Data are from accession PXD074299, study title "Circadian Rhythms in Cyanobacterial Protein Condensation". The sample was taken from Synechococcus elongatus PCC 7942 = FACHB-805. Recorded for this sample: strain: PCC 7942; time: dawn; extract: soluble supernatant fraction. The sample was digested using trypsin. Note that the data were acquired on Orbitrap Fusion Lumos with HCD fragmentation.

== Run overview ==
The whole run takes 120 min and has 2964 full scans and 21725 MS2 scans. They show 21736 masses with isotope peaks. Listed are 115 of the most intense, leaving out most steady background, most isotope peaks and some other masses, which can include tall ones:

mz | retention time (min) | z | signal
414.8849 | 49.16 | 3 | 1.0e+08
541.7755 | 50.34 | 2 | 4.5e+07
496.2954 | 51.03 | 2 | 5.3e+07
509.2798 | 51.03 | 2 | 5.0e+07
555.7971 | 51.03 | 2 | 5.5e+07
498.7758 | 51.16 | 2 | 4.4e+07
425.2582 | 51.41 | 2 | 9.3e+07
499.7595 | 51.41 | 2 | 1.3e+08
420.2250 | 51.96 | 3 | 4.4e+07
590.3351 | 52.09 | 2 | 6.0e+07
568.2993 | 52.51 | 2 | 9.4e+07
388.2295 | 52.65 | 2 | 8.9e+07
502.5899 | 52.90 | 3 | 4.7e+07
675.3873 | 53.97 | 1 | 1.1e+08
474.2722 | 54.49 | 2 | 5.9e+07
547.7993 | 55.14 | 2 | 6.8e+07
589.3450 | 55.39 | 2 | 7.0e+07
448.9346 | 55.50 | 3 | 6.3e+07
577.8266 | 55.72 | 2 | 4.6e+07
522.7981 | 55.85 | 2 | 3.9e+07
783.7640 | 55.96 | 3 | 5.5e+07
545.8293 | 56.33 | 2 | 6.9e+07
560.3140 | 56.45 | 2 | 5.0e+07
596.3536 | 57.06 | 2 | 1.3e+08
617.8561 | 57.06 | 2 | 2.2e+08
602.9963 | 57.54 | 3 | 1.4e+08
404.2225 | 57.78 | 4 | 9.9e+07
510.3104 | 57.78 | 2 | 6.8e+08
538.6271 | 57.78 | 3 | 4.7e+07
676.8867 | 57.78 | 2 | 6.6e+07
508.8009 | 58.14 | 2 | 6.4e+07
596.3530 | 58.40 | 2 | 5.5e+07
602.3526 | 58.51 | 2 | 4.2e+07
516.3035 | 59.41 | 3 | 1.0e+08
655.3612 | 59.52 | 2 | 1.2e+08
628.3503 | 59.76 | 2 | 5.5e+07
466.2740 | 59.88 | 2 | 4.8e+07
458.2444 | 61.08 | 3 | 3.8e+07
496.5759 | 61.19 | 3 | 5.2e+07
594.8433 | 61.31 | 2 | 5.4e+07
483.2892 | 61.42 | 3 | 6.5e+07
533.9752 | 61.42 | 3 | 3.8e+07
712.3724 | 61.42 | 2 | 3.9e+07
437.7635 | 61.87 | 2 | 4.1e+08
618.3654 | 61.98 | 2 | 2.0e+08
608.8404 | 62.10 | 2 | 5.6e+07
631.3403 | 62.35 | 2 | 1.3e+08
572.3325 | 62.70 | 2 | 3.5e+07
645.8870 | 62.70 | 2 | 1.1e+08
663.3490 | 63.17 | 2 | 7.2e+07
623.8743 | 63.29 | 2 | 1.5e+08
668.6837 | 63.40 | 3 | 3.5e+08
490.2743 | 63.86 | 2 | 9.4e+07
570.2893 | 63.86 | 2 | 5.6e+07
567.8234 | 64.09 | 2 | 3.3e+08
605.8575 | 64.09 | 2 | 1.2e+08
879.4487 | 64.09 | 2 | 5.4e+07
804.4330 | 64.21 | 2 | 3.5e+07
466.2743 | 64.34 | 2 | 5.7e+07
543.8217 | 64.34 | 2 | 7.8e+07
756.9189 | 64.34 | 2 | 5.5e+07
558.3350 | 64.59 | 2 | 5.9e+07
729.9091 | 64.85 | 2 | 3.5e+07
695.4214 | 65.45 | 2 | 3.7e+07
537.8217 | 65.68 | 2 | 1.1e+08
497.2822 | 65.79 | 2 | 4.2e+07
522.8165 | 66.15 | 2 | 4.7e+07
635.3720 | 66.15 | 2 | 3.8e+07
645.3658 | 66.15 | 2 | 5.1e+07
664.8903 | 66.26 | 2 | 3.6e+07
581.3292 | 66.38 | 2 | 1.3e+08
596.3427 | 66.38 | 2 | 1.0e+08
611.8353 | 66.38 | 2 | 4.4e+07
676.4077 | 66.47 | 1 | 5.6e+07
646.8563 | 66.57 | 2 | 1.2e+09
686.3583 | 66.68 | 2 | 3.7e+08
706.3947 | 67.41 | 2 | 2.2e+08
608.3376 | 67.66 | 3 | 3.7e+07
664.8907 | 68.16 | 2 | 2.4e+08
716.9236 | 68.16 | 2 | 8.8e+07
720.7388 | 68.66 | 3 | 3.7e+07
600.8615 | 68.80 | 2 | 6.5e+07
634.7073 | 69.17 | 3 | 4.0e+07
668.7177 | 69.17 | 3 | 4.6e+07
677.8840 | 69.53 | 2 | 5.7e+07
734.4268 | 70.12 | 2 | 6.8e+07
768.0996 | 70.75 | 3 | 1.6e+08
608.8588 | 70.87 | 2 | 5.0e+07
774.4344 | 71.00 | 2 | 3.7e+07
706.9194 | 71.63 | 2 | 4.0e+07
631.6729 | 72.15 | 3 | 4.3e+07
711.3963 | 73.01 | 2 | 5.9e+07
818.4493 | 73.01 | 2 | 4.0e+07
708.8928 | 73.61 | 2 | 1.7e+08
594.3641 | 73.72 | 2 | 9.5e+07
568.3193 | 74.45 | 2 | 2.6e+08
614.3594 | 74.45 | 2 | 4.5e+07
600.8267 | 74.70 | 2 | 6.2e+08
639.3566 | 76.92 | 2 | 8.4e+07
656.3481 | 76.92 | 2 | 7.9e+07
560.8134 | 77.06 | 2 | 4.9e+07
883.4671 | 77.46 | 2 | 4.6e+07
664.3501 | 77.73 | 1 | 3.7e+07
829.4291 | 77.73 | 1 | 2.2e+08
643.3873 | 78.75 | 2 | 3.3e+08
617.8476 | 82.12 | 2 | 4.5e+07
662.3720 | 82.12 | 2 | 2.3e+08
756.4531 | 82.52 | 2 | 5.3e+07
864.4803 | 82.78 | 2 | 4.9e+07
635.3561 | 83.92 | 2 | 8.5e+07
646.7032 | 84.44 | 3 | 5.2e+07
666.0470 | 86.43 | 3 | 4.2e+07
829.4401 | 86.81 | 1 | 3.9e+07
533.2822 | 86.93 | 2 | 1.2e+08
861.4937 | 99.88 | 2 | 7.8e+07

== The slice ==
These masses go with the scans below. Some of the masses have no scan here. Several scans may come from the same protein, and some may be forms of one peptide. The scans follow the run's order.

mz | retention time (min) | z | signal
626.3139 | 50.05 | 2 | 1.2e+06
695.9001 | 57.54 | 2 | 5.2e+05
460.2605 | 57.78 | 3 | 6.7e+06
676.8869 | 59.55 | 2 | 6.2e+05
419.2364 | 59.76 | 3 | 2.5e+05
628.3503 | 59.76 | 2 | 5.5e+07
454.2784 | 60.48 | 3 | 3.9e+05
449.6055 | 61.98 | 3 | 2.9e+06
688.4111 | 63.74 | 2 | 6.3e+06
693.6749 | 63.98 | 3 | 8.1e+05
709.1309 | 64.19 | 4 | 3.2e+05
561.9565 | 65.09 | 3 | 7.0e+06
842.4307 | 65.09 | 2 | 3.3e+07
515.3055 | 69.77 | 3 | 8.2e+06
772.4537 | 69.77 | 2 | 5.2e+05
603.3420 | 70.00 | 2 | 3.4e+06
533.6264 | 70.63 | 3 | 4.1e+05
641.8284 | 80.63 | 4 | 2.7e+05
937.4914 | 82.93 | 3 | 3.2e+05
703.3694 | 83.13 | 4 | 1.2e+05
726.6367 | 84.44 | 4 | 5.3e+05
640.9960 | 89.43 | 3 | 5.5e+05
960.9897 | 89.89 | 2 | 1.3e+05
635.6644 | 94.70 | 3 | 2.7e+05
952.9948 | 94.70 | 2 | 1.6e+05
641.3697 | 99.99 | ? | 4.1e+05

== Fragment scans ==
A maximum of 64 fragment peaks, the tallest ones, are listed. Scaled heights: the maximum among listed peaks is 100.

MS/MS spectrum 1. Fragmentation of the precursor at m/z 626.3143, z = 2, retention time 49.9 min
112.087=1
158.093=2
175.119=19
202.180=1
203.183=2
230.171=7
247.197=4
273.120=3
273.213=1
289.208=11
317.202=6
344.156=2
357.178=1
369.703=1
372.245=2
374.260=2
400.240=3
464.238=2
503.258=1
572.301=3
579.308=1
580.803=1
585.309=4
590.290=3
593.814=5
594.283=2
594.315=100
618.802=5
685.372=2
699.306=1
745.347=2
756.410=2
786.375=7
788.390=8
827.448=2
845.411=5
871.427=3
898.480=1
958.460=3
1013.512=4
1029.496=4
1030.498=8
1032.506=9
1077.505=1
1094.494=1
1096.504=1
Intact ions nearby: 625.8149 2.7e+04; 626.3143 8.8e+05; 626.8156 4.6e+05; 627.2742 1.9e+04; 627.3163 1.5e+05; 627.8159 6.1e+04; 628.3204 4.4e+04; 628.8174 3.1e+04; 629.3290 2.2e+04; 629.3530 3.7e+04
Proposed sequence: [+229.1629]-SM[+15.9949]PTSAAADR - firm, 99%
Protein: phosphoglucomutase (alpha-D-glucose-1,6-bisphosphate-dependent) (Synpcc7942_0156, Q31RY1)
Interpreted peaks: [(175.119, "y(1)"), (503.258, "y(5)"), (590.290, "y(6)"), (788.390, "y(8)"), (317.202, "b(1)"), (464.238, "b(2)"), (1077.505, "b(9)"), (158.093, "y(1)-17"), (273.120, "y(2)-17"), (344.156, "y(3)-17"), (871.427, "y(9)-64"), (400.240, "b(2)-64"), (685.372, "b(5)-64"), (756.410, "b(6)-64"), (827.448, "b(7)-64"), (898.480, "b(8)-64"), (1013.512, "b(9)-64"), (289.208, "a(1)"), (594.315, "prec-64^2+"), (357.178, "PTSA internal"), (112.087, "imm(R-17)"), (230.171, "whole tag")]

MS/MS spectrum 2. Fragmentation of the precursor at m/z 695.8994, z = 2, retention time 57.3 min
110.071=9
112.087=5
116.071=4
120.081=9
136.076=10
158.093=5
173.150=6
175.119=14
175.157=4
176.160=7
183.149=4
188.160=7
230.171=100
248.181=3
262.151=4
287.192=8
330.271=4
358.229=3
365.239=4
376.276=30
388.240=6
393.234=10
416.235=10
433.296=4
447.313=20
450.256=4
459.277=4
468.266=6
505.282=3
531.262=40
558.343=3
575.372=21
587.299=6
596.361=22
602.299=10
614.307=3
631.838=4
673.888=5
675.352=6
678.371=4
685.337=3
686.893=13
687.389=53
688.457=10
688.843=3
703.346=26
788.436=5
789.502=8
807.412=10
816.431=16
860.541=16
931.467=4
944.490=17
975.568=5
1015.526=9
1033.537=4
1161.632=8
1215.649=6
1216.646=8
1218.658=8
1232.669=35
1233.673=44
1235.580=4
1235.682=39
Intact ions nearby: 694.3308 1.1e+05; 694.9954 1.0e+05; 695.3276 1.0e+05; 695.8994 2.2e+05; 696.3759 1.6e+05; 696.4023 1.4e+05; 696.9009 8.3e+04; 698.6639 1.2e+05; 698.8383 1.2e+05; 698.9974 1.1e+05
Proposed sequence: [+229.1629]-GEDATIQAK[+229.1629] - firm, 99%
Protein: Proton-translocating NADH-quinone oxidoreductase, chain L (Synpcc7942_1977, Q31LR2)
Interpreted peaks: [(376.276, "y(1)"), (447.313, "y(2)"), (575.372, "y(3)"), (688.457, "y(4)"), (789.502, "y(5)"), (860.541, "y(6)"), (975.568, "y(7)"), (287.192, "b(1)"), (416.235, "b(2)"), (531.262, "b(3)"), (602.299, "b(4)"), (703.346, "b(5)"), (816.431, "b(6)"), (944.490, "b(7)"), (1015.526, "b(8)"), (558.343, "y(3)-17"), (685.337, "b(5)-18"), (388.240, "a(2)"), (675.352, "a(5)"), (788.436, "a(6)"), (686.893, "prec-18^2+"), (687.389, "prec-17^2+"), (230.171, "whole tag")]

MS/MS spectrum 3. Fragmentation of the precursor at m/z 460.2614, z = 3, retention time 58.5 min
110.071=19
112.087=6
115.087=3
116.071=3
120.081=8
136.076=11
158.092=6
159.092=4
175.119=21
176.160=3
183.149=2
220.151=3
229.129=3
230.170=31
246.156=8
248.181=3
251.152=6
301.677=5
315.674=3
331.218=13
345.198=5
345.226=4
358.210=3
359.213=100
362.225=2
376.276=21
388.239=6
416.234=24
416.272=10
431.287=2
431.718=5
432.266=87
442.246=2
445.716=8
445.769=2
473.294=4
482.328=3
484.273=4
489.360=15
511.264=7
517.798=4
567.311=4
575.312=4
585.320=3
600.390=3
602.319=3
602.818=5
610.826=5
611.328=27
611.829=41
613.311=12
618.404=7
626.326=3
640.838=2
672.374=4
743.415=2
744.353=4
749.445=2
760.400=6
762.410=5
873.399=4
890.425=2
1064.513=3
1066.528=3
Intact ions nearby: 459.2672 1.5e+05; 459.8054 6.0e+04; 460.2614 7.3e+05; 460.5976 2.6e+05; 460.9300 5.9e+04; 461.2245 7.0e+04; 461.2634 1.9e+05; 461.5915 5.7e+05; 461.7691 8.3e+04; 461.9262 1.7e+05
Proposed sequence: [+229.1629]-DREMEIK[+229.1629] - firm, 99%
Protein: ATPase (Synpcc7942_0260, Q31RM7)
Interpreted peaks: [(376.276, "y(1)"), (489.360, "y(2)"), (618.404, "y(3)"), (749.445, "y(4)"), (517.798, "y(6)^2+"), (345.198, "b(1)"), (251.152, "b(2)^2+"), (315.674, "b(3)^2+"), (890.425, "b(5)"), (445.716, "b(5)^2+"), (600.390, "y(3)-18"), (484.273, "b(2)-17"), (613.311, "b(3)-17"), (744.353, "b(4)-17"), (873.399, "b(5)-17"), (112.087, "imm(R-17)"), (230.170, "whole tag")]

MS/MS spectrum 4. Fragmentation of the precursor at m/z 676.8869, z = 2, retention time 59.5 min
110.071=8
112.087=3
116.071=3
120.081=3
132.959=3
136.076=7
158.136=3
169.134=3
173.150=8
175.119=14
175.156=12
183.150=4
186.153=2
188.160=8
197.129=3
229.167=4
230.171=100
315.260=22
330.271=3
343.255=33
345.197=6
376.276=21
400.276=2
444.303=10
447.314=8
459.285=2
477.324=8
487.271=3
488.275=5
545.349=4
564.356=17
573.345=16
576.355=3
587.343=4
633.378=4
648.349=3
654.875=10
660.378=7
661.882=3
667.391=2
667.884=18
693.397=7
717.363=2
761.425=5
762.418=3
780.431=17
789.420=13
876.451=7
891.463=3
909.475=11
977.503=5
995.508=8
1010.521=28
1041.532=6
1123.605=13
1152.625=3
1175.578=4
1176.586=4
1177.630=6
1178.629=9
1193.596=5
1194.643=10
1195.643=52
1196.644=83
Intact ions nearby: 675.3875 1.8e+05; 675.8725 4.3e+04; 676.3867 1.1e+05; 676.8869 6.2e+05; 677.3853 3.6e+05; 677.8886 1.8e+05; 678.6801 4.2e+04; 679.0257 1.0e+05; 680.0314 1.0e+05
Proposed sequence: [+229.1629]-LTESESTK[+229.1629] - firm, 99%
Protein: ATPase (Synpcc7942_0260, Q31RM7)
Interpreted peaks: [(376.276, "y(1)"), (477.324, "y(2)"), (564.356, "y(3)"), (693.397, "y(4)"), (780.431, "y(5)"), (909.475, "y(6)"), (1010.521, "y(7)"), (343.255, "b(1)"), (444.303, "b(2)"), (573.345, "b(3)"), (660.378, "b(4)"), (789.420, "b(5)"), (876.451, "b(6)"), (977.503, "b(7)"), (762.418, "y(5)-18"), (891.463, "y(6)-18"), (315.260, "a(1)"), (545.349, "a(3)"), (761.425, "a(5)"), (667.884, "prec-18^2+"), (230.171, "whole tag")]

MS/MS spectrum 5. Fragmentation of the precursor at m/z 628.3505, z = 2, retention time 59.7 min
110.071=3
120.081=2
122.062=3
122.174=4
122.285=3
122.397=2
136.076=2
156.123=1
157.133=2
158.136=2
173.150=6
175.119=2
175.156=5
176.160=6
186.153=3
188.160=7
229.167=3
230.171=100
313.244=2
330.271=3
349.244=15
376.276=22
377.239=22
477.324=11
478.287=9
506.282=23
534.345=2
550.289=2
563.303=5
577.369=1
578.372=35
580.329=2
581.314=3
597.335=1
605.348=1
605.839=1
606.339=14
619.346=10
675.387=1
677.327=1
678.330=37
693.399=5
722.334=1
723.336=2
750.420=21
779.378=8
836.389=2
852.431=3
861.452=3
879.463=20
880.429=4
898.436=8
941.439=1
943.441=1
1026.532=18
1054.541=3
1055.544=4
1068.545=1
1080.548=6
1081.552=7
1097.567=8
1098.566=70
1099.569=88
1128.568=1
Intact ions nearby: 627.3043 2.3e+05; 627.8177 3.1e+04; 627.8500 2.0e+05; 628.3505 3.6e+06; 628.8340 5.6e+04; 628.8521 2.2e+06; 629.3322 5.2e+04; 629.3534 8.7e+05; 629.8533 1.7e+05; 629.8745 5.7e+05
Proposed sequence: [+229.1629]-FEGDTTK[+229.1629] - firm, 99%
Protein: phosphoglucomutase (alpha-D-glucose-1,6-bisphosphate-dependent) (Synpcc7942_0156, Q31RY1)
Interpreted peaks: [(376.276, "y(1)"), (477.324, "y(2)"), (578.372, "y(3)"), (693.399, "y(4)"), (750.420, "y(5)"), (879.463, "y(6)"), (377.239, "b(1)"), (506.282, "b(2)"), (563.303, "b(3)"), (678.330, "b(4)"), (779.378, "b(5)"), (880.429, "b(6)"), (675.387, "y(4)-18"), (861.452, "y(6)-18"), (349.244, "a(1)"), (478.287, "a(2)"), (852.431, "a(6)"), (619.346, "prec-18^2+"), (120.081, "imm(F)"), (230.171, "whole tag")]

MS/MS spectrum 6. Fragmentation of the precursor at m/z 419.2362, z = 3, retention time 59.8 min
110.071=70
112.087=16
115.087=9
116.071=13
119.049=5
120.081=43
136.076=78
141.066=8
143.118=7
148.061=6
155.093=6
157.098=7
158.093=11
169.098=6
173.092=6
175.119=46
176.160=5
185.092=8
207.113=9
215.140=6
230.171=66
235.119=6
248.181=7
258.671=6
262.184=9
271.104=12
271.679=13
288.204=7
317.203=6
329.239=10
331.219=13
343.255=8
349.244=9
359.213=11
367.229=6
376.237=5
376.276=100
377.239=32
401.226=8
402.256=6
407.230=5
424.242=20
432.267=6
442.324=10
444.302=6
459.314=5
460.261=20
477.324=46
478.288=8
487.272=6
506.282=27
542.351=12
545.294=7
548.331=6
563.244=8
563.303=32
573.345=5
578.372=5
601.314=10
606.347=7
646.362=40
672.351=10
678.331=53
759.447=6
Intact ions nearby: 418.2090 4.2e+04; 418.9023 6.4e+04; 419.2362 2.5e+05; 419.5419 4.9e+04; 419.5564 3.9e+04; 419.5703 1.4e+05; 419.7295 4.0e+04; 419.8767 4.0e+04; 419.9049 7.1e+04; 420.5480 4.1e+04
Same neutral mass as scan 5, in a different charge state and at about the same time. Recurring here: that scan's b(1), b(2), b(3), b(4), y(1), y(2) and y(3).
Proposed sequence: [+229.1629]-FEGDTTK[+229.1629] - firm, 99%
Protein: phosphoglucomutase (alpha-D-glucose-1,6-bisphosphate-dependent) (Synpcc7942_0156, Q31RY1)
Interpreted peaks: [(376.276, "y(1)"), (477.324, "y(2)"), (578.372, "y(3)"), (377.239, "b(1)"), (506.282, "b(2)"), (563.303, "b(3)"), (678.331, "b(4)"), (459.314, "y(2)-18"), (545.294, "b(3)-18"), (349.244, "a(1)"), (478.288, "a(2)"), (120.081, "imm(F)"), (230.171, "whole tag")]

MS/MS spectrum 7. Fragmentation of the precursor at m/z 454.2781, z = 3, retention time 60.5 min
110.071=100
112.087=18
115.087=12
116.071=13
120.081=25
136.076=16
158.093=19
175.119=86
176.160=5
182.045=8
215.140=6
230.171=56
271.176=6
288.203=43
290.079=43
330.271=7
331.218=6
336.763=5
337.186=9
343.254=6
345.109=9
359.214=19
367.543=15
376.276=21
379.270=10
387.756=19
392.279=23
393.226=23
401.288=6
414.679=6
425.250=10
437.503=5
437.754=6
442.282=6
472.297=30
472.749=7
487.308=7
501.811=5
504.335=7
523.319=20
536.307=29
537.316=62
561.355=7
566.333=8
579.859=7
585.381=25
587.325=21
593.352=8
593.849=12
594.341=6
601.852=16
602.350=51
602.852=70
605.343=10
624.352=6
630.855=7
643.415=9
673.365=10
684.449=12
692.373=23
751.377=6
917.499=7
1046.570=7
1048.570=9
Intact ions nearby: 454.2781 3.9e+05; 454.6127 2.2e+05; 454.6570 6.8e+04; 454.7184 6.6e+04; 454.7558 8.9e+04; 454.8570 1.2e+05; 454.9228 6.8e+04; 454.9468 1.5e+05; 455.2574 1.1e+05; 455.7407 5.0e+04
Proposed sequence: [+229.1629]-ELDK[+229.1629]ELR - firm, 99%
Protein: ATPase (Synpcc7942_0260, Q31RM7)
Interpreted peaks: [(175.119, "y(1)"), (288.203, "y(2)"), (387.756, "y(4)^2+"), (501.811, "y(6)^2+"), (359.214, "b(1)"), (472.297, "b(2)"), (587.325, "b(3)"), (537.316, "b(5)^2+"), (158.093, "y(1)-17"), (271.176, "y(2)-17"), (331.218, "a(1)"), (112.087, "imm(R-17)"), (230.171, "whole tag")]

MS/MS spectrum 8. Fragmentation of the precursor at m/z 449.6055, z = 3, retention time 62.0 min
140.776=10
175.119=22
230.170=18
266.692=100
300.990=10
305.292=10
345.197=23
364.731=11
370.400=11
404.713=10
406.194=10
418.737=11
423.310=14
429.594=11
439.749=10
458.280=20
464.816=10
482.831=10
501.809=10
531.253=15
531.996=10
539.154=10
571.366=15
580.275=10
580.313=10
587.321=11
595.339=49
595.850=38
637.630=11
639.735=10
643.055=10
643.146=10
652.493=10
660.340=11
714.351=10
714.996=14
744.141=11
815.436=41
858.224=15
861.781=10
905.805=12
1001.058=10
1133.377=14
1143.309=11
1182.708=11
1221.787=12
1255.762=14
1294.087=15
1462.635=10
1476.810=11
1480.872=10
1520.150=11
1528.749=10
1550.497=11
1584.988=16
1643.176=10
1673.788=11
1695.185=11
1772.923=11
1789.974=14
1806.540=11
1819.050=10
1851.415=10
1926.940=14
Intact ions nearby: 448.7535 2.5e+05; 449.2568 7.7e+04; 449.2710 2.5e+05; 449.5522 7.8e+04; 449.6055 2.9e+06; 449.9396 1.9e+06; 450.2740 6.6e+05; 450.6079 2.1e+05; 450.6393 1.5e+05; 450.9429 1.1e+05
Proposed sequence: [+229.1629]-DILEDK[+229.1629]R - tentative, 55%; else [+229.1629]-DLLEDK[+229.1629]R - tentative, 40%
I/L variants: identical fragment masses.
Protein: ATPase (Synpcc7942_0260, Q31RM7)
Interpreted peaks (first sequence): [(175.119, "y(1)"), (266.692, "y(2)^2+"), (501.809, "y(6)^2+"), (345.197, "b(1)"), (458.280, "b(2)"), (571.366, "b(3)"), (815.436, "b(5)"), (230.170, "whole tag")]

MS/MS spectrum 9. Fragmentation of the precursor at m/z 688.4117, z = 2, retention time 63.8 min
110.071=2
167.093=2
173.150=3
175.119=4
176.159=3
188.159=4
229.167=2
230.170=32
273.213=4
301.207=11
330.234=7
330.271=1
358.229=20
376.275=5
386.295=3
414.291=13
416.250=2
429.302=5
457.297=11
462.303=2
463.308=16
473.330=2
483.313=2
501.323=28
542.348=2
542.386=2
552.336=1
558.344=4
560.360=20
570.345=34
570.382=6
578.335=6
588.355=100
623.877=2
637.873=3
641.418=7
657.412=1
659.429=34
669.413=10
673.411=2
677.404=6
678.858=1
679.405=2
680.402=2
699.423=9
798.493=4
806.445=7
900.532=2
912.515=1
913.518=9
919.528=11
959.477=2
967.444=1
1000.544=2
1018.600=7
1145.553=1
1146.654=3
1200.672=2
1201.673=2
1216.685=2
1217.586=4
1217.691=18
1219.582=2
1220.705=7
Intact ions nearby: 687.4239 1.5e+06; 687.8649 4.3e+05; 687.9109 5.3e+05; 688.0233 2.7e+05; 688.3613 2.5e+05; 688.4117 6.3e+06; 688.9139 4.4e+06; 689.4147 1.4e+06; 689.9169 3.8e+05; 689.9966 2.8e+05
Proposed sequence: [+229.1629]-QVLEVDSK[+229.1629] - firm, 99%
Protein: Proton-translocating NADH-quinone oxidoreductase, chain L (Synpcc7942_1977, Q31LR2)
Interpreted peaks: [(376.275, "y(1)"), (463.308, "y(2)"), (578.335, "y(3)"), (677.404, "y(4)"), (806.445, "y(5)"), (919.528, "y(6)"), (1018.600, "y(7)"), (358.229, "b(1)"), (457.297, "b(2)"), (570.382, "b(3)"), (699.423, "b(4)"), (798.493, "b(5)"), (913.518, "b(6)"), (1000.544, "b(7)"), (330.234, "a(1)"), (429.302, "a(2)"), (542.386, "a(3)"), (679.405, "prec-18^2+"), (230.170, "whole tag")]

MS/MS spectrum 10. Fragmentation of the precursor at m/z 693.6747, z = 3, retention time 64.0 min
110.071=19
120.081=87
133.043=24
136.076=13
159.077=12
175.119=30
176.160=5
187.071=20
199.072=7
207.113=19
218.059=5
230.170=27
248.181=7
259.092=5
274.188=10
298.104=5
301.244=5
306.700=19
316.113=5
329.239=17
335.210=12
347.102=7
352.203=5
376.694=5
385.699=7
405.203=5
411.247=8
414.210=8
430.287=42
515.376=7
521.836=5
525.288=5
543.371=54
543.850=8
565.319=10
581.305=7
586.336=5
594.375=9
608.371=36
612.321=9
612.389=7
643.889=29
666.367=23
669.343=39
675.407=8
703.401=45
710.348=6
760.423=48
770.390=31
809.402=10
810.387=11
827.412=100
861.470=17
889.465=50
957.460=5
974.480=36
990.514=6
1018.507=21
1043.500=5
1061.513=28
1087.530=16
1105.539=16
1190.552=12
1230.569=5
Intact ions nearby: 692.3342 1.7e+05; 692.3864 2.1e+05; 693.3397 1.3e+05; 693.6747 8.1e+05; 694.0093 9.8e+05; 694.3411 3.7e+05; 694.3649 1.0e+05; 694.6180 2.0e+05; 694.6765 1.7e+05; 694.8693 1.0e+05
Proposed sequence: [+229.1629]-VTLC[+57.0215]GEESFGTGSNHVR - firm, 99%
Protein: phosphoglucomutase (alpha-D-glucose-1,6-bisphosphate-dependent) (Synpcc7942_0156, Q31RY1)
Interpreted peaks: [(175.119, "y(1)"), (274.188, "y(2)"), (411.247, "y(3)"), (525.288, "y(4)"), (612.321, "y(5)"), (669.343, "y(6)"), (770.390, "y(7)"), (385.699, "y(7)^2+"), (827.412, "y(8)"), (414.210, "y(8)^2+"), (974.480, "y(9)"), (1061.513, "y(10)"), (1190.552, "y(11)"), (329.239, "b(1)"), (430.287, "b(2)"), (543.371, "b(3)"), (703.401, "b(4)"), (760.423, "b(5)"), (889.465, "b(6)"), (1018.507, "b(7)"), (1105.539, "b(8)"), (376.694, "y(7)-18^2+"), (809.402, "y(8)-18"), (810.387, "y(8)-17"), (405.203, "y(8)-18^2+"), (957.460, "y(9)-17"), (1043.500, "y(10)-18"), (1087.530, "b(8)-18"), (301.244, "a(1)"), (515.376, "a(3)"), (675.407, "a(4)"), (861.470, "a(6)"), (990.514, "a(7)"), (159.077, "GT internal"), (187.071, "GE internal"), (218.059, "C[+57.0215]G internal"), (259.092, "EE internal"), (298.104, "GEE-18 internal"), (316.113, "GEE internal"), (347.102, "C[+57.0215]GE internal"), (110.071, "imm(H)"), (120.081, "imm(F)"), (133.043, "imm(C(cam))"), (230.170, "whole tag")]

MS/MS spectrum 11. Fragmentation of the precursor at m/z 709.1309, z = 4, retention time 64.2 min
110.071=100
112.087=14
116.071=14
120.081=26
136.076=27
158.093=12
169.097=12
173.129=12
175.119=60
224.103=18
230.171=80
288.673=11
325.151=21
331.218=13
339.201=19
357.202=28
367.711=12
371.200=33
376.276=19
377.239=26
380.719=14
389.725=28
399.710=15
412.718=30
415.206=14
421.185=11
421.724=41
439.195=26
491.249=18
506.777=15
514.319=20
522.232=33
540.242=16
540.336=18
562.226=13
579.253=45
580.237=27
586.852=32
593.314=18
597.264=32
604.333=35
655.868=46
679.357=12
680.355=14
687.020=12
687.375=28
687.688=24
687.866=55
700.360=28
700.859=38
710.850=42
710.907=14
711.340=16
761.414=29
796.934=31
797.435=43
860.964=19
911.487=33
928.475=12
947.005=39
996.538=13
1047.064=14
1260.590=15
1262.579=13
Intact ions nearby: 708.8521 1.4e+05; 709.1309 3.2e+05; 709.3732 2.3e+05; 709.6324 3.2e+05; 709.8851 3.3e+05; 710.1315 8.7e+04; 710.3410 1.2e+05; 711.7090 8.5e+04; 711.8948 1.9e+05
Proposed sequence: [+229.1629]-M[+15.9949]NIHTVATQAFSDQK[+229.1629]PGTSGLR - firm, 99%
Protein: phosphoglucomutase (alpha-D-glucose-1,6-bisphosphate-dependent) (Synpcc7942_0156, Q31RY1)
Interpreted peaks: [(175.119, "y(1)"), (687.375, "y(7)"), (586.852, "y(9)^2+"), (761.414, "y(12)^2+"), (796.934, "y(13)^2+"), (860.964, "y(14)^2+"), (911.487, "y(15)^2+"), (947.005, "y(16)^2+"), (996.538, "y(17)^2+"), (1047.064, "y(18)^2+"), (491.249, "b(2)"), (604.333, "b(3)"), (371.200, "b(4)^2+"), (421.724, "b(5)^2+"), (506.777, "b(7)^2+"), (158.093, "y(1)-17"), (540.336, "b(3)-64"), (412.718, "b(5)-18^2+"), (110.071, "imm(H)"), (112.087, "imm(R-17)"), (120.081, "imm(F)"), (230.171, "whole tag"), (797.435, "y(13)^2+ 13C")]

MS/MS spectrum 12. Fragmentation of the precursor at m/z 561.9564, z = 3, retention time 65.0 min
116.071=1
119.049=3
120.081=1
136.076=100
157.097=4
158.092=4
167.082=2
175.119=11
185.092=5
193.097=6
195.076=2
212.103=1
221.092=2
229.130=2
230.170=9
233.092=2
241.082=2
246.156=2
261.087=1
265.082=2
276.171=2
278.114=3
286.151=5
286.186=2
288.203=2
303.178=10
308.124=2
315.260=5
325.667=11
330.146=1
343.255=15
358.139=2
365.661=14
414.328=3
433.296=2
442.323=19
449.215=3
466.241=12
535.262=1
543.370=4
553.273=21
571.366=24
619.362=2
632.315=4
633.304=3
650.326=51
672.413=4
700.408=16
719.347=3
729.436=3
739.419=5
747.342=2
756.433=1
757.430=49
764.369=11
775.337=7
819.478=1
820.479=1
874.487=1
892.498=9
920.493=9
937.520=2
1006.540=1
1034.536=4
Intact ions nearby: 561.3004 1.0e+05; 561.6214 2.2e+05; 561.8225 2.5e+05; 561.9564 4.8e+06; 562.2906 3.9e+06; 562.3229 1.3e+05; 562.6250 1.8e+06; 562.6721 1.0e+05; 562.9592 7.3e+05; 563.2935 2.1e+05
Proposed sequence: [+229.1629]-LVEEGYNPSYGAR - firm, 99%
Protein: ATPase (Synpcc7942_0260, Q31RM7)
Interpreted peaks: [(175.119, "y(1)"), (246.156, "y(2)"), (303.178, "y(3)"), (466.241, "y(4)"), (553.273, "y(5)"), (650.326, "y(6)"), (325.667, "y(6)^2+"), (764.369, "y(7)"), (343.255, "b(1)"), (442.323, "b(2)"), (571.366, "b(3)"), (700.408, "b(4)"), (757.430, "b(5)"), (920.493, "b(6)"), (1034.536, "b(7)"), (158.092, "y(1)-17"), (229.130, "y(2)-17"), (286.151, "y(3)-17"), (449.215, "y(4)-17"), (535.262, "y(5)-18"), (632.315, "y(6)-18"), (633.304, "y(6)-17"), (747.342, "y(7)-17"), (739.419, "b(5)-18"), (315.260, "a(1)"), (414.328, "a(2)"), (543.370, "a(3)"), (672.413, "a(4)"), (729.436, "a(5)"), (892.498, "a(6)"), (1006.540, "a(7)"), (157.097, "PS-28 internal"), (167.082, "PS-18 internal"), (185.092, "PS internal"), (193.097, "GY-28 internal"), (212.103, "NP internal"), (221.092, "GY internal"), (278.114, "YN internal"), (308.124, "SYG internal"), (136.076, "imm(Y)"), (230.170, "whole tag")]

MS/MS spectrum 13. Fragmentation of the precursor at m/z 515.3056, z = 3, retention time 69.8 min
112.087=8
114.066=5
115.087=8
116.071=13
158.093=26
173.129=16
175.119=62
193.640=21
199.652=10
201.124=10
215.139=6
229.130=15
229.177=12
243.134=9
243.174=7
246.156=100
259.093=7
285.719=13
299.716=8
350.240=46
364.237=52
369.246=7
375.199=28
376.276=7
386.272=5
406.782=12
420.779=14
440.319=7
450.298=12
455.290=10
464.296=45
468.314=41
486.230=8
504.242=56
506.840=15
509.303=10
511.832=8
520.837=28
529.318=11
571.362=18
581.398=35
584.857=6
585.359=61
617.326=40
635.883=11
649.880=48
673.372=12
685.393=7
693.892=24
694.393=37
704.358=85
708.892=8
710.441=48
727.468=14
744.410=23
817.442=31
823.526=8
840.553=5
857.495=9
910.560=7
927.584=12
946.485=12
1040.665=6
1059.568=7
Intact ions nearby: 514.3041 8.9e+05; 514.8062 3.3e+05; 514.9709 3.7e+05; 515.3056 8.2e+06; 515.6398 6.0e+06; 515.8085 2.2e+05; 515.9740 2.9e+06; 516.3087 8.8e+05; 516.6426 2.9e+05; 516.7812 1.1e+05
Proposed sequence: [+229.1629]-RVLELSLEEAR - firm, 99%
Protein: ATPase (Synpcc7942_0260, Q31RM7)
Interpreted peaks: [(175.119, "y(1)"), (246.156, "y(2)"), (375.199, "y(3)"), (504.242, "y(4)"), (617.326, "y(5)"), (704.358, "y(6)"), (817.442, "y(7)"), (946.485, "y(8)"), (1059.568, "y(9)"), (386.272, "b(1)"), (193.640, "b(1)^2+"), (243.174, "b(2)^2+"), (299.716, "b(3)^2+"), (727.468, "b(4)"), (364.237, "b(4)^2+"), (840.553, "b(5)"), (420.779, "b(5)^2+"), (927.584, "b(6)"), (464.296, "b(6)^2+"), (1040.665, "b(7)"), (520.837, "b(7)^2+"), (585.359, "b(8)^2+"), (649.880, "b(9)^2+"), (685.393, "b(10)^2+"), (158.093, "y(1)-17"), (229.130, "y(2)-17"), (486.230, "y(4)-18"), (468.314, "b(2)-17"), (581.398, "b(3)-17"), (710.441, "b(4)-17"), (823.526, "b(5)-17"), (910.560, "b(6)-17"), (455.290, "b(6)-18^2+"), (511.832, "b(7)-18^2+"), (509.303, "prec-18^3+"), (173.129, "LS-28 internal"), (201.124, "LS internal"), (215.139, "LE-28 internal"), (243.134, "LE internal"), (259.093, "EE internal"), (112.087, "imm(R-17)")]

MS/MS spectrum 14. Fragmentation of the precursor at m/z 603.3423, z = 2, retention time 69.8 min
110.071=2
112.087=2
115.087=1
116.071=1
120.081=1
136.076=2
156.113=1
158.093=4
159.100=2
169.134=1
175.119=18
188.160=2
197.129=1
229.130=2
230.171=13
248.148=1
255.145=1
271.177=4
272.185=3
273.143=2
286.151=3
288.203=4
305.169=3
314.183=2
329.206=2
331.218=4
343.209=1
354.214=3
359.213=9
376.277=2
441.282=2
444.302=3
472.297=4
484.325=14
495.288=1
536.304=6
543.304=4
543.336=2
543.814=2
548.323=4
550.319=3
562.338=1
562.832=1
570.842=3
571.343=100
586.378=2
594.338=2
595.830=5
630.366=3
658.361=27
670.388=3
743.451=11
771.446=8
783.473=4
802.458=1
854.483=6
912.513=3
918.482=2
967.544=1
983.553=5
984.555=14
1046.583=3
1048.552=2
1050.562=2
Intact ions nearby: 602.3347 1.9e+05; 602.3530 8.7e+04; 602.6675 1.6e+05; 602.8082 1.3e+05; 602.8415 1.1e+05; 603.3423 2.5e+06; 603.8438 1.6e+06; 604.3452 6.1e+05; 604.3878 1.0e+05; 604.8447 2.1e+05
Proposed sequence: [+229.1629]-EIADIM[+15.9949]LR - firm, 99%
Protein: ATPase (Synpcc7942_0260, Q31RM7)
Interpreted peaks: [(175.119, "y(1)"), (288.203, "y(2)"), (548.323, "y(4)"), (359.213, "b(1)"), (472.297, "b(2)"), (543.336, "b(3)"), (658.361, "b(4)"), (771.446, "b(5)"), (918.482, "b(6)"), (158.093, "y(1)-17"), (271.177, "y(2)-17"), (484.325, "y(4)-64"), (670.388, "y(6)-64"), (783.473, "y(7)-64"), (854.483, "b(6)-64"), (331.218, "a(1)"), (444.302, "a(2)"), (630.366, "a(4)"), (743.451, "a(5)"), (571.343, "prec-64^2+"), (594.338, "prec-18^2+"), (112.087, "imm(R-17)"), (230.171, "whole tag")]

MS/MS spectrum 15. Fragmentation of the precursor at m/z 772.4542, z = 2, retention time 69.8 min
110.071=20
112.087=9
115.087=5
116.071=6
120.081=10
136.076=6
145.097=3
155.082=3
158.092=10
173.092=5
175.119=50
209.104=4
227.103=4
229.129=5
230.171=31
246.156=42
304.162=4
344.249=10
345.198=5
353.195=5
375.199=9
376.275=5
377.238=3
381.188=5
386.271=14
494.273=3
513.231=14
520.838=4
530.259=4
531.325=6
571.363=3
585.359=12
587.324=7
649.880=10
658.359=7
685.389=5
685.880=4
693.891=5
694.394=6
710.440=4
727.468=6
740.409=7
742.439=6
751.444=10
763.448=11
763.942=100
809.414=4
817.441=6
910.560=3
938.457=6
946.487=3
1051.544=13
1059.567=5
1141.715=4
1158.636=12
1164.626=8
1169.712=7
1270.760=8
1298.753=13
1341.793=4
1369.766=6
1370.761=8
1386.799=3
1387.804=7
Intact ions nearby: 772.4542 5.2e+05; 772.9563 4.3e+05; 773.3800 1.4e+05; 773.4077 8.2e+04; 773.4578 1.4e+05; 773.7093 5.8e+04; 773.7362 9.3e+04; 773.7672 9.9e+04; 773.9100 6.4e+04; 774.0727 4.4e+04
The same neutral mass as scan 13, at another charge and at about the same time. The peaks in common include scan 13's b(8)^2+, b(9)^2+, y(1), y(2), y(3), y(7), y(8) and y(9).
Proposed sequence: [+229.1629]-RVLELSLEEAR - firm, 99%
Protein: ATPase (Synpcc7942_0260, Q31RM7)
Interpreted peaks: [(175.119, "y(1)"), (246.156, "y(2)"), (375.199, "y(3)"), (817.441, "y(7)"), (946.487, "y(8)"), (1059.567, "y(9)"), (1158.636, "y(10)"), (386.271, "b(1)"), (727.468, "b(4)"), (520.838, "b(7)^2+"), (1169.712, "b(8)"), (585.359, "b(8)^2+"), (1298.753, "b(9)"), (649.880, "b(9)^2+"), (158.092, "y(1)-17"), (229.129, "y(2)-17"), (710.440, "b(4)-17"), (910.560, "b(6)-17"), (1141.715, "a(8)"), (1270.760, "a(9)"), (763.448, "prec-18^2+"), (763.942, "prec-17^2+"), (112.087, "imm(R-17)"), (230.171, "whole tag")]

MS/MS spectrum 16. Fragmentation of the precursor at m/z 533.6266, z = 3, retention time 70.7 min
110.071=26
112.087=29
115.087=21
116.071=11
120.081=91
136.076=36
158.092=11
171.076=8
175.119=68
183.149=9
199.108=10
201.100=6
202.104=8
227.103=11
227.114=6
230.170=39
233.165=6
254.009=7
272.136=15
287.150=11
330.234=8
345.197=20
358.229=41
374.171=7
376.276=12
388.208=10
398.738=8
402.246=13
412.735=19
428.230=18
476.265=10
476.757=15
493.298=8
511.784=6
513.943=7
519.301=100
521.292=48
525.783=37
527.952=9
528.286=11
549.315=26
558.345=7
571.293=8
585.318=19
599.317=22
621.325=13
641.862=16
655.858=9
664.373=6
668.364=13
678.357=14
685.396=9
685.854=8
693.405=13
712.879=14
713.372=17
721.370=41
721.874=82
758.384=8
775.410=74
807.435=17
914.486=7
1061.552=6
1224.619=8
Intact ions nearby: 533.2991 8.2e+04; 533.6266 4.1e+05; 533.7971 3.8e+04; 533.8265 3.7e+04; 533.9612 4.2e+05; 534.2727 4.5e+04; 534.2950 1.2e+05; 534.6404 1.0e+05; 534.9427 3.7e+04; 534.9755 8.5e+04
Proposed sequence: [+229.1629]-QYFRPEFLNR - firm, 99%
Protein: ATPase (Synpcc7942_0260, Q31RM7)
Interpreted peaks: [(175.119, "y(1)"), (402.246, "y(3)"), (549.315, "y(4)"), (678.357, "y(5)"), (775.410, "y(6)"), (388.208, "y(6)^2+"), (621.325, "y(9)^2+"), (358.229, "b(1)"), (521.292, "b(2)"), (668.364, "b(3)"), (412.735, "b(4)^2+"), (525.783, "b(6)^2+"), (599.317, "b(7)^2+"), (655.858, "b(8)^2+"), (712.879, "b(9)^2+"), (158.092, "y(1)-17"), (272.136, "y(2)-17"), (758.384, "y(6)-17"), (914.486, "y(7)-17"), (1061.552, "y(8)-17"), (1224.619, "y(9)-17"), (807.435, "b(4)-17"), (330.234, "a(1)"), (493.298, "a(2)"), (527.952, "prec-17^3+"), (199.108, "PE-28 internal"), (227.103, "PE internal"), (374.171, "PEF internal"), (112.087, "imm(R-17)"), (120.081, "imm(F)"), (136.076, "imm(Y)"), (230.170, "whole tag"), (528.286, "prec-17^3+ 13C"), (713.372, "b(9)^2+ 13C")]

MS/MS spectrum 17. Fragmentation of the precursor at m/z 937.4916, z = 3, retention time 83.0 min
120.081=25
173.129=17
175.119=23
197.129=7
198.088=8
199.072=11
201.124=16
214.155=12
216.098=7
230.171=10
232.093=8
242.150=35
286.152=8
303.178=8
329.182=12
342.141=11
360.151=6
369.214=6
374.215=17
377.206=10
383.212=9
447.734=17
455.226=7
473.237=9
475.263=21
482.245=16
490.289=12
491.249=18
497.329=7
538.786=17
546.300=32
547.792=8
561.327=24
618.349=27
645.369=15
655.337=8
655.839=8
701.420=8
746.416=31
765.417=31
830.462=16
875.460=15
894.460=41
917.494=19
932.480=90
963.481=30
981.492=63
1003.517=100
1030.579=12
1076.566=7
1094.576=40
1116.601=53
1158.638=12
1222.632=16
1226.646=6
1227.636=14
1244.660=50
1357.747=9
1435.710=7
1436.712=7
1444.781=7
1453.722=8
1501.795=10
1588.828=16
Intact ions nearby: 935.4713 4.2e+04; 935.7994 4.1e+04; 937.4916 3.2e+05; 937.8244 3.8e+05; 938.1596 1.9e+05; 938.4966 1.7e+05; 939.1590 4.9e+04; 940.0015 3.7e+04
Proposed sequence: [+229.1629]-M[+15.9949]IAGFESLQSGSIQLAGETVATAQR - firm, 99%
Protein: ABC-type quaternary amine transporter (Synpcc7942_1406, Q31ND3)
Interpreted peaks: [(175.119, "y(1)"), (303.178, "y(2)"), (374.215, "y(3)"), (475.263, "y(4)"), (546.300, "y(5)"), (645.369, "y(6)"), (746.416, "y(7)"), (875.460, "y(8)"), (932.480, "y(9)"), (1003.517, "y(10)"), (1116.601, "y(11)"), (1244.660, "y(12)"), (1357.747, "y(13)"), (1444.781, "y(14)"), (1501.795, "y(15)"), (1588.828, "y(16)"), (377.206, "b(1)"), (490.289, "b(2)"), (561.327, "b(3)"), (618.349, "b(4)"), (765.417, "b(5)"), (894.460, "b(6)"), (981.492, "b(7)"), (1094.576, "b(8)"), (1222.632, "b(9)"), (1453.722, "b(12)"), (286.152, "y(2)-17"), (1226.646, "y(12)-18"), (1227.636, "y(12)-17"), (497.329, "b(3)-64"), (701.420, "b(5)-64"), (830.462, "b(6)-64"), (917.494, "b(7)-64"), (963.481, "b(7)-18"), (1030.579, "b(8)-64"), (1076.566, "b(8)-18"), (1158.638, "b(9)-64"), (1435.710, "b(12)-18"), (173.129, "SL-28 internal"), (198.088, "QS-18 internal"), (201.124, "SL internal"), (214.155, "LQ-28 internal"), (216.098, "QS internal"), (232.093, "SGS internal"), (242.150, "LQ internal"), (329.182, "SLQ internal"), (360.151, "QSGS internal"), (120.081, "imm(F)"), (230.171, "whole tag"), (1436.712, "b(12)-18 13C")]

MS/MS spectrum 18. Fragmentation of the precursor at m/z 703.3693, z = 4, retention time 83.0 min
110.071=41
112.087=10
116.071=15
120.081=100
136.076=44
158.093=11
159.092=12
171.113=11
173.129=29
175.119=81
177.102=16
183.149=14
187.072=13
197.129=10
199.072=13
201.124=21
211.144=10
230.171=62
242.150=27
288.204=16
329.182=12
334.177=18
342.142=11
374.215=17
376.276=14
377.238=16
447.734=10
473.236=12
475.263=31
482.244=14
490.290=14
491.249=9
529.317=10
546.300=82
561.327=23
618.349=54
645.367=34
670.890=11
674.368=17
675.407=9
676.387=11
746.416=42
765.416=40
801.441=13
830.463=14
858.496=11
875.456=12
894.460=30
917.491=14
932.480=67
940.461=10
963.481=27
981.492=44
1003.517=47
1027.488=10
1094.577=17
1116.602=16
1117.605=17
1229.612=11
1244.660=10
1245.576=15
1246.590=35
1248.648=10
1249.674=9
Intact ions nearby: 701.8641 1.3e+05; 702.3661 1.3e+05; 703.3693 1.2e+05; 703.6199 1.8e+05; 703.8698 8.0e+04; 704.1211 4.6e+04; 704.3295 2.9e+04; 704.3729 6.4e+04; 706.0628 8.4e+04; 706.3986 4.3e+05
Same neutral mass as scan 17, in a different charge state and at about the same time. Shared peaks include that scan's y(5), y(6), y(7), y(8), y(9), y(10), y(11) and y(12).
Proposed sequence: [+229.1629]-M[+15.9949]IAGFESLQSGSIQLAGETVATAQR - firm, 99%
Protein: ABC-type quaternary amine transporter (Synpcc7942_1406, Q31ND3)
Interpreted peaks: [(175.119, "y(1)"), (374.215, "y(3)"), (475.263, "y(4)"), (546.300, "y(5)"), (645.367, "y(6)"), (746.416, "y(7)"), (875.456, "y(8)"), (932.480, "y(9)"), (1003.517, "y(10)"), (1116.602, "y(11)"), (1244.660, "y(12)"), (490.290, "b(2)"), (561.327, "b(3)"), (618.349, "b(4)"), (765.416, "b(5)"), (894.460, "b(6)"), (981.492, "b(7)"), (1094.577, "b(8)"), (158.093, "y(1)-17"), (830.463, "b(6)-64"), (917.491, "b(7)-64"), (963.481, "b(7)-18"), (171.113, "VA internal"), (173.129, "SL-28 internal"), (187.072, "GE internal"), (201.124, "SL internal"), (242.150, "LQ internal"), (329.182, "SLQ internal"), (112.087, "imm(R-17)"), (120.081, "imm(F)"), (230.171, "whole tag"), (1117.605, "y(11) 13C")]

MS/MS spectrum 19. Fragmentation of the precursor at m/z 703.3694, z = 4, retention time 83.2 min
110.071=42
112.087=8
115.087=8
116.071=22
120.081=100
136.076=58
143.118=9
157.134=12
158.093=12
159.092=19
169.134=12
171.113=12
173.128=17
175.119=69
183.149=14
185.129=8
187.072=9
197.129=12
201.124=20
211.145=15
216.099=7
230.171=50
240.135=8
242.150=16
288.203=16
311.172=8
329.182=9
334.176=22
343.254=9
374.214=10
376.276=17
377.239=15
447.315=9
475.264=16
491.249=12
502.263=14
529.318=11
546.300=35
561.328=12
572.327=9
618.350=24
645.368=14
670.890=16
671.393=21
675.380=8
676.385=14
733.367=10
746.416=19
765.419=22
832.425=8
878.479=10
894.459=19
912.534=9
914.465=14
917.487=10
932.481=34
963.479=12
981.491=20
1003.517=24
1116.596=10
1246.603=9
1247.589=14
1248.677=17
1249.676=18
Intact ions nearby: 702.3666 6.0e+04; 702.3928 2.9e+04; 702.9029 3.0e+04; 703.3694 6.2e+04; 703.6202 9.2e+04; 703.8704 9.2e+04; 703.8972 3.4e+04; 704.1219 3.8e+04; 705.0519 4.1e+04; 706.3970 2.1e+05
The same precursor as scan 18 and at about the same time. Recurring here: that scan's y(3), y(4), y(5), y(6), y(7), y(9), y(10) and y(11).
Proposed sequence: [+229.1629]-M[+15.9949]IAGFESLQSGSIQLAGETVATAQR - firm, 99%
Protein: ABC-type quaternary amine transporter (Synpcc7942_1406, Q31ND3)
Interpreted peaks: [(175.119, "y(1)"), (374.214, "y(3)"), (475.264, "y(4)"), (546.300, "y(5)"), (645.368, "y(6)"), (746.416, "y(7)"), (932.481, "y(9)"), (1003.517, "y(10)"), (502.263, "y(10)^2+"), (1116.596, "y(11)"), (561.328, "b(3)"), (618.350, "b(4)"), (765.419, "b(5)"), (894.459, "b(6)"), (981.491, "b(7)"), (158.093, "y(1)-17"), (914.465, "y(9)-18"), (917.487, "b(7)-64"), (963.479, "b(7)-18"), (143.118, "VA-28 internal"), (157.134, "IA-28 internal"), (171.113, "VA internal"), (173.128, "SL-28 internal"), (185.129, "IA internal"), (187.072, "GE internal"), (201.124, "SL internal"), (216.099, "QS internal"), (242.150, "LQ internal"), (311.172, "SLQ-18 internal"), (329.182, "SLQ internal"), (112.087, "imm(R-17)"), (120.081, "imm(F)"), (230.171, "whole tag")]

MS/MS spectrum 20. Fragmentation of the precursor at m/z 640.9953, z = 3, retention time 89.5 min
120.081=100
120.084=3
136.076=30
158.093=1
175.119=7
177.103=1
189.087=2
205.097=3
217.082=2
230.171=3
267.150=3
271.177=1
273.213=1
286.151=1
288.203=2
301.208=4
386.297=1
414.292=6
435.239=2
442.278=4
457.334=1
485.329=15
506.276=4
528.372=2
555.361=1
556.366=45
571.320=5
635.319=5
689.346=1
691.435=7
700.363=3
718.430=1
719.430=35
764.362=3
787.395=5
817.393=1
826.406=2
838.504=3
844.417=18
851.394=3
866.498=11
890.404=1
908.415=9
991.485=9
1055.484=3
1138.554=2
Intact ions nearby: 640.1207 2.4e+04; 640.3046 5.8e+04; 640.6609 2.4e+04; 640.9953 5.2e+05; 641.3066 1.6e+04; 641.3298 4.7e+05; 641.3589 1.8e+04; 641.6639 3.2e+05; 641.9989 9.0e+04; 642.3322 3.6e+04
Proposed sequence: [+229.1629]-ALAAYFFGSEEAM[+15.9949]IR - firm, 99%
Protein: ATPase (Synpcc7942_0260, Q31RM7)
Interpreted peaks: [(175.119, "y(1)"), (288.203, "y(2)"), (435.239, "y(3)"), (506.276, "y(4)"), (635.319, "y(5)"), (764.362, "y(6)"), (851.394, "y(7)"), (908.415, "y(8)"), (1055.484, "y(9)"), (301.208, "b(1)"), (414.292, "b(2)"), (485.329, "b(3)"), (556.366, "b(4)"), (719.430, "b(5)"), (866.498, "b(6)"), (158.093, "y(1)-17"), (271.177, "y(2)-17"), (442.278, "y(4)-64"), (571.320, "y(5)-64"), (700.363, "y(6)-64"), (787.395, "y(7)-64"), (844.417, "y(8)-64"), (890.404, "y(8)-18"), (991.485, "y(9)-64"), (1138.554, "y(10)-64"), (273.213, "a(1)"), (386.297, "a(2)"), (457.334, "a(3)"), (528.372, "a(4)"), (691.435, "a(5)"), (838.504, "a(6)"), (177.103, "FG-28 internal"), (189.087, "SE-28 internal"), (205.097, "FG internal"), (217.082, "SE internal"), (120.081, "imm(F)"), (136.076, "imm(Y)"), (230.171, "whole tag")]

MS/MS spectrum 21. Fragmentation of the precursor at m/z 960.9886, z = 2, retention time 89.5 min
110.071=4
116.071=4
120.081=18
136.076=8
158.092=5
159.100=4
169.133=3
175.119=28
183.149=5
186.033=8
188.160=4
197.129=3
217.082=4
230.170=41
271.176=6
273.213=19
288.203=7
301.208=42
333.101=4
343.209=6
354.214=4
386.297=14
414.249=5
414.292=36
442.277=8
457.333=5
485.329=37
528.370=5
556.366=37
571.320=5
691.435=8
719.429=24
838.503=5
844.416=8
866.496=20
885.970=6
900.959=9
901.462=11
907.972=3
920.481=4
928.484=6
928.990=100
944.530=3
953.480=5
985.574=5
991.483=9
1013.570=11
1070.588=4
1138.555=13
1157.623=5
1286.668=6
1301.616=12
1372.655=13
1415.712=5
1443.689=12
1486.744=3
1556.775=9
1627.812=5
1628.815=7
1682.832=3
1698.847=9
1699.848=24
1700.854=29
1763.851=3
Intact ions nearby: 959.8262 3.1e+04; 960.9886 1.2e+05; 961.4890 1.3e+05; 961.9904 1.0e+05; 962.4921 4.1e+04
The same neutral mass as scan 20, at another charge and at about the same time. Shared peaks include that scan's b(1), b(2), b(3), b(4), b(5), b(6), y(1) and y(2).
Proposed sequence: [+229.1629]-ALAAYFFGSEEAM[+15.9949]IR - firm, 99%
Protein: ATPase (Synpcc7942_0260, Q31RM7)
Interpreted peaks: [(175.119, "y(1)"), (288.203, "y(2)"), (301.208, "b(1)"), (414.292, "b(2)"), (485.329, "b(3)"), (556.366, "b(4)"), (719.429, "b(5)"), (866.496, "b(6)"), (1013.570, "b(7)"), (1070.588, "b(8)"), (1157.623, "b(9)"), (1286.668, "b(10)"), (1415.712, "b(11)"), (1486.744, "b(12)"), (158.092, "y(1)-17"), (271.176, "y(2)-17"), (442.277, "y(4)-64"), (571.320, "y(5)-64"), (844.416, "y(8)-64"), (991.483, "y(9)-64"), (1138.555, "y(10)-64"), (1301.616, "y(11)-64"), (1372.655, "y(12)-64"), (1443.689, "y(13)-64"), (1556.775, "y(14)-64"), (273.213, "a(1)"), (386.297, "a(2)"), (457.333, "a(3)"), (528.370, "a(4)"), (691.435, "a(5)"), (838.503, "a(6)"), (985.574, "a(7)"), (928.990, "prec-64^2+"), (217.082, "SE internal"), (120.081, "imm(F)"), (136.076, "imm(Y)"), (230.170, "whole tag")]

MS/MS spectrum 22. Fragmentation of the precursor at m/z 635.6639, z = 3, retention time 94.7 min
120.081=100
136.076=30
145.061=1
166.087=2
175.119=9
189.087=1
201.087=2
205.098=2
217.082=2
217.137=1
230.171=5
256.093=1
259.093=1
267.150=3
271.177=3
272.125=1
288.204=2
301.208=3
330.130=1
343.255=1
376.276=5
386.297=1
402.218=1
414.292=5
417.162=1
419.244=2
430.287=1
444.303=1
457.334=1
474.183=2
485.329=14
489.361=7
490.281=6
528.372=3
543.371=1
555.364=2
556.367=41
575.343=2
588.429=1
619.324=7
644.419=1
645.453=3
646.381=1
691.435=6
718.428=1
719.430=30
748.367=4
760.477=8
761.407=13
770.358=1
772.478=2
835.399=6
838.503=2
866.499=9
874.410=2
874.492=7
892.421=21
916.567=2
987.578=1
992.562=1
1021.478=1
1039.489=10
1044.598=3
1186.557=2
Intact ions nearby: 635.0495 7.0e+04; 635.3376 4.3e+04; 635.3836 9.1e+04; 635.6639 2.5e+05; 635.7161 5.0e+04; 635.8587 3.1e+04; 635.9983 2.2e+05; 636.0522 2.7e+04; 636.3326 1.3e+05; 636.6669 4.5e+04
Compared with scan 21, this peptide measures about 15.99 Da lighter. Shared peaks include that scan's b(1), b(2), b(3), b(4), b(5), b(6), y(1) and y(2).
Proposed sequence: [+229.1629]-ALAAYFFGSEEAMIR - firm, 99%
Protein: ATPase (Synpcc7942_0260, Q31RM7)
Interpreted peaks: [(175.119, "y(1)"), (288.204, "y(2)"), (419.244, "y(3)"), (490.281, "y(4)"), (619.324, "y(5)"), (748.367, "y(6)"), (835.399, "y(7)"), (892.421, "y(8)"), (1039.489, "y(9)"), (1186.557, "y(10)"), (301.208, "b(1)"), (414.292, "b(2)"), (485.329, "b(3)"), (556.367, "b(4)"), (719.430, "b(5)"), (866.499, "b(6)"), (271.177, "y(2)-17"), (402.218, "y(3)-17"), (874.410, "y(8)-18"), (1021.478, "y(9)-18"), (386.297, "a(2)"), (457.334, "a(3)"), (528.372, "a(4)"), (691.435, "a(5)"), (838.503, "a(6)"), (145.061, "GS internal"), (189.087, "SE-28 internal"), (201.087, "EA internal"), (205.098, "FG internal"), (217.082, "SE internal"), (259.093, "EE internal"), (330.130, "EEA internal"), (417.162, "SEEA internal"), (120.081, "imm(F)"), (136.076, "imm(Y)"), (230.171, "whole tag")]

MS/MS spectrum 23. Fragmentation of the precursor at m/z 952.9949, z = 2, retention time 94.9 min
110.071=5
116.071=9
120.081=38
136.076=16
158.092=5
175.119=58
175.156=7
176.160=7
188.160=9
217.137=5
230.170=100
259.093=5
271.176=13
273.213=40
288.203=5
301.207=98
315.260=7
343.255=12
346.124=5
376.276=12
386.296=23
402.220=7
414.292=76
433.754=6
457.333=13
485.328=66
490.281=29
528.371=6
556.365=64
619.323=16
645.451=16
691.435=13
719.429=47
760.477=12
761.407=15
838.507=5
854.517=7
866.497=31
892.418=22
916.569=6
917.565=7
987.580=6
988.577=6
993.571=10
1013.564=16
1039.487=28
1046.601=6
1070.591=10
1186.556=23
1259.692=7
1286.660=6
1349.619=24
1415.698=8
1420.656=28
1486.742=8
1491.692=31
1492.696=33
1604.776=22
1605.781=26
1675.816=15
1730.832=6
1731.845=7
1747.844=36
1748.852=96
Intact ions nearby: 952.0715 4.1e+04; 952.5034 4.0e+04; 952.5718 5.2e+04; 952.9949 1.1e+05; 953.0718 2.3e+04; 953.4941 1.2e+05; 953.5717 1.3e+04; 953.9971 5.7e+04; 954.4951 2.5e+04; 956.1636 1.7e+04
Same neutral mass as scan 22, at another charge and at about the same time. The peaks in common include scan 22's b(6), y(1), y(2), y(4), y(5), y(8), y(9) and y(10).
Proposed sequence: [+229.1629]-ALAAYFFGSEEAMIR - firm, 99%
Protein: ATPase (Synpcc7942_0260, Q31RM7)
Interpreted peaks: [(175.119, "y(1)"), (288.203, "y(2)"), (490.281, "y(4)"), (619.323, "y(5)"), (892.418, "y(8)"), (1039.487, "y(9)"), (1186.556, "y(10)"), (1349.619, "y(11)"), (1420.656, "y(12)"), (1491.692, "y(13)"), (1604.776, "y(14)"), (301.207, "b(1)"), (414.292, "b(2)"), (485.328, "b(3)"), (556.365, "b(4)"), (719.429, "b(5)"), (866.497, "b(6)"), (1013.564, "b(7)"), (1070.591, "b(8)"), (1286.660, "b(10)"), (1415.698, "b(11)"), (1486.742, "b(12)"), (158.092, "y(1)-17"), (271.176, "y(2)-17"), (402.220, "y(3)-17"), (273.213, "a(1)"), (386.296, "a(2)"), (457.333, "a(3)"), (528.371, "a(4)"), (691.435, "a(5)"), (838.507, "a(6)"), (259.093, "EE internal"), (346.124, "SEE internal"), (120.081, "imm(F)"), (136.076, "imm(Y)"), (230.170, "whole tag"), (1492.696, "y(13) 13C"), (1605.781, "y(14) 13C")]

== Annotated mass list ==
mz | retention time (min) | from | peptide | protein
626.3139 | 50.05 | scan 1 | [+229.1629]-SM[+15.9949]PTSAAADR | phosphoglucomutase (alpha-D-glucose-1,6-bisphosphate-dependent) (Q31RY1)
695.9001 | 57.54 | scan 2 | [+229.1629]-GEDATIQAK[+229.1629] | Proton-translocating NADH-quinone oxidoreductase, chain L (Q31LR2)
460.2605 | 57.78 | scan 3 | [+229.1629]-DREMEIK[+229.1629] | ATPase (Q31RM7)
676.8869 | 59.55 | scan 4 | [+229.1629]-LTESESTK[+229.1629] | ATPase (Q31RM7)
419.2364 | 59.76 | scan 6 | [+229.1629]-FEGDTTK[+229.1629] | phosphoglucomutase (alpha-D-glucose-1,6-bisphosphate-dependent) (Q31RY1)
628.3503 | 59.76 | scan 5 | [+229.1629]-FEGDTTK[+229.1629] | phosphoglucomutase (alpha-D-glucose-1,6-bisphosphate-dependent) (Q31RY1)
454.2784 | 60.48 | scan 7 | [+229.1629]-ELDK[+229.1629]ELR | ATPase (Q31RM7)
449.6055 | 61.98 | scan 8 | [+229.1629]-DILEDK[+229.1629]R (I or L uncertain) | ATPase (Q31RM7)
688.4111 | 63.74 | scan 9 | [+229.1629]-QVLEVDSK[+229.1629] | Proton-translocating NADH-quinone oxidoreductase, chain L (Q31LR2)
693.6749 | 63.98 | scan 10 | [+229.1629]-VTLC[+57.0215]GEESFGTGSNHVR | phosphoglucomutase (alpha-D-glucose-1,6-bisphosphate-dependent) (Q31RY1)
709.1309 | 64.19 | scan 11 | [+229.1629]-M[+15.9949]NIHTVATQAFSDQK[+229.1629]PGTSGLR | phosphoglucomutase (alpha-D-glucose-1,6-bisphosphate-dependent) (Q31RY1)
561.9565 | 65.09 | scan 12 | [+229.1629]-LVEEGYNPSYGAR | ATPase (Q31RM7)
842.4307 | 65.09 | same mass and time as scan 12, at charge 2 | [+229.1629]-LVEEGYNPSYGAR | ATPase (Q31RM7)
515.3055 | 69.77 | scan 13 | [+229.1629]-RVLELSLEEAR | ATPase (Q31RM7)
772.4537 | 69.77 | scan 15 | [+229.1629]-RVLELSLEEAR | ATPase (Q31RM7)
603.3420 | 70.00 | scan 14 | [+229.1629]-EIADIM[+15.9949]LR | ATPase (Q31RM7)
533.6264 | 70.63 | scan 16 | [+229.1629]-QYFRPEFLNR | ATPase (Q31RM7)
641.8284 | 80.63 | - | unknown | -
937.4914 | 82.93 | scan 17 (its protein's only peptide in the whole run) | [+229.1629]-M[+15.9949]IAGFESLQSGSIQLAGETVATAQR | ABC-type quaternary amine transporter (Q31ND3) (rests on one peptide)
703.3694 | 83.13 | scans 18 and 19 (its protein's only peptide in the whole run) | [+229.1629]-M[+15.9949]IAGFESLQSGSIQLAGETVATAQR | ABC-type quaternary amine transporter (Q31ND3) (rests on one peptide)
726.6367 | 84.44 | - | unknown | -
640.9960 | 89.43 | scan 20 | [+229.1629]-ALAAYFFGSEEAM[+15.9949]IR | ATPase (Q31RM7)
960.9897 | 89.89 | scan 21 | [+229.1629]-ALAAYFFGSEEAM[+15.9949]IR | ATPase (Q31RM7)
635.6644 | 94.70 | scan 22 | [+229.1629]-ALAAYFFGSEEAMIR | ATPase (Q31RM7)
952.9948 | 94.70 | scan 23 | [+229.1629]-ALAAYFFGSEEAMIR | ATPase (Q31RM7)
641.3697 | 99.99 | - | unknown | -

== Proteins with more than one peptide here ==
- Scans 1, 5, 6, 10 and 11: 4 peptides of phosphoglucomutase (alpha-D-glucose-1,6-bisphosphate-dependent) (Synpcc7942_0156, Q31RY1). These scans cover residues 1-22, 321-330, 358-374 and 502-508 of its 543 residues.
- Scans 2 and 9: 2 peptides of Proton-translocating NADH-quinone oxidoreductase, chain L (Synpcc7942_1977, Q31LR2). These scans cover residues 460-468 and 609-616 of its 665 residues.
- Scans 3, 4, 7, 8, 12, 13, 14, 15, 16, 20, 21, 22 and 23: 9 peptides of ATPase (Synpcc7942_0260, Q31RM7). These scans cover residues 86-96, 231-237, 414-420, 443-449, 493-500, 559-573, 701-710, 727-734 and 757-769 of its 824 residues.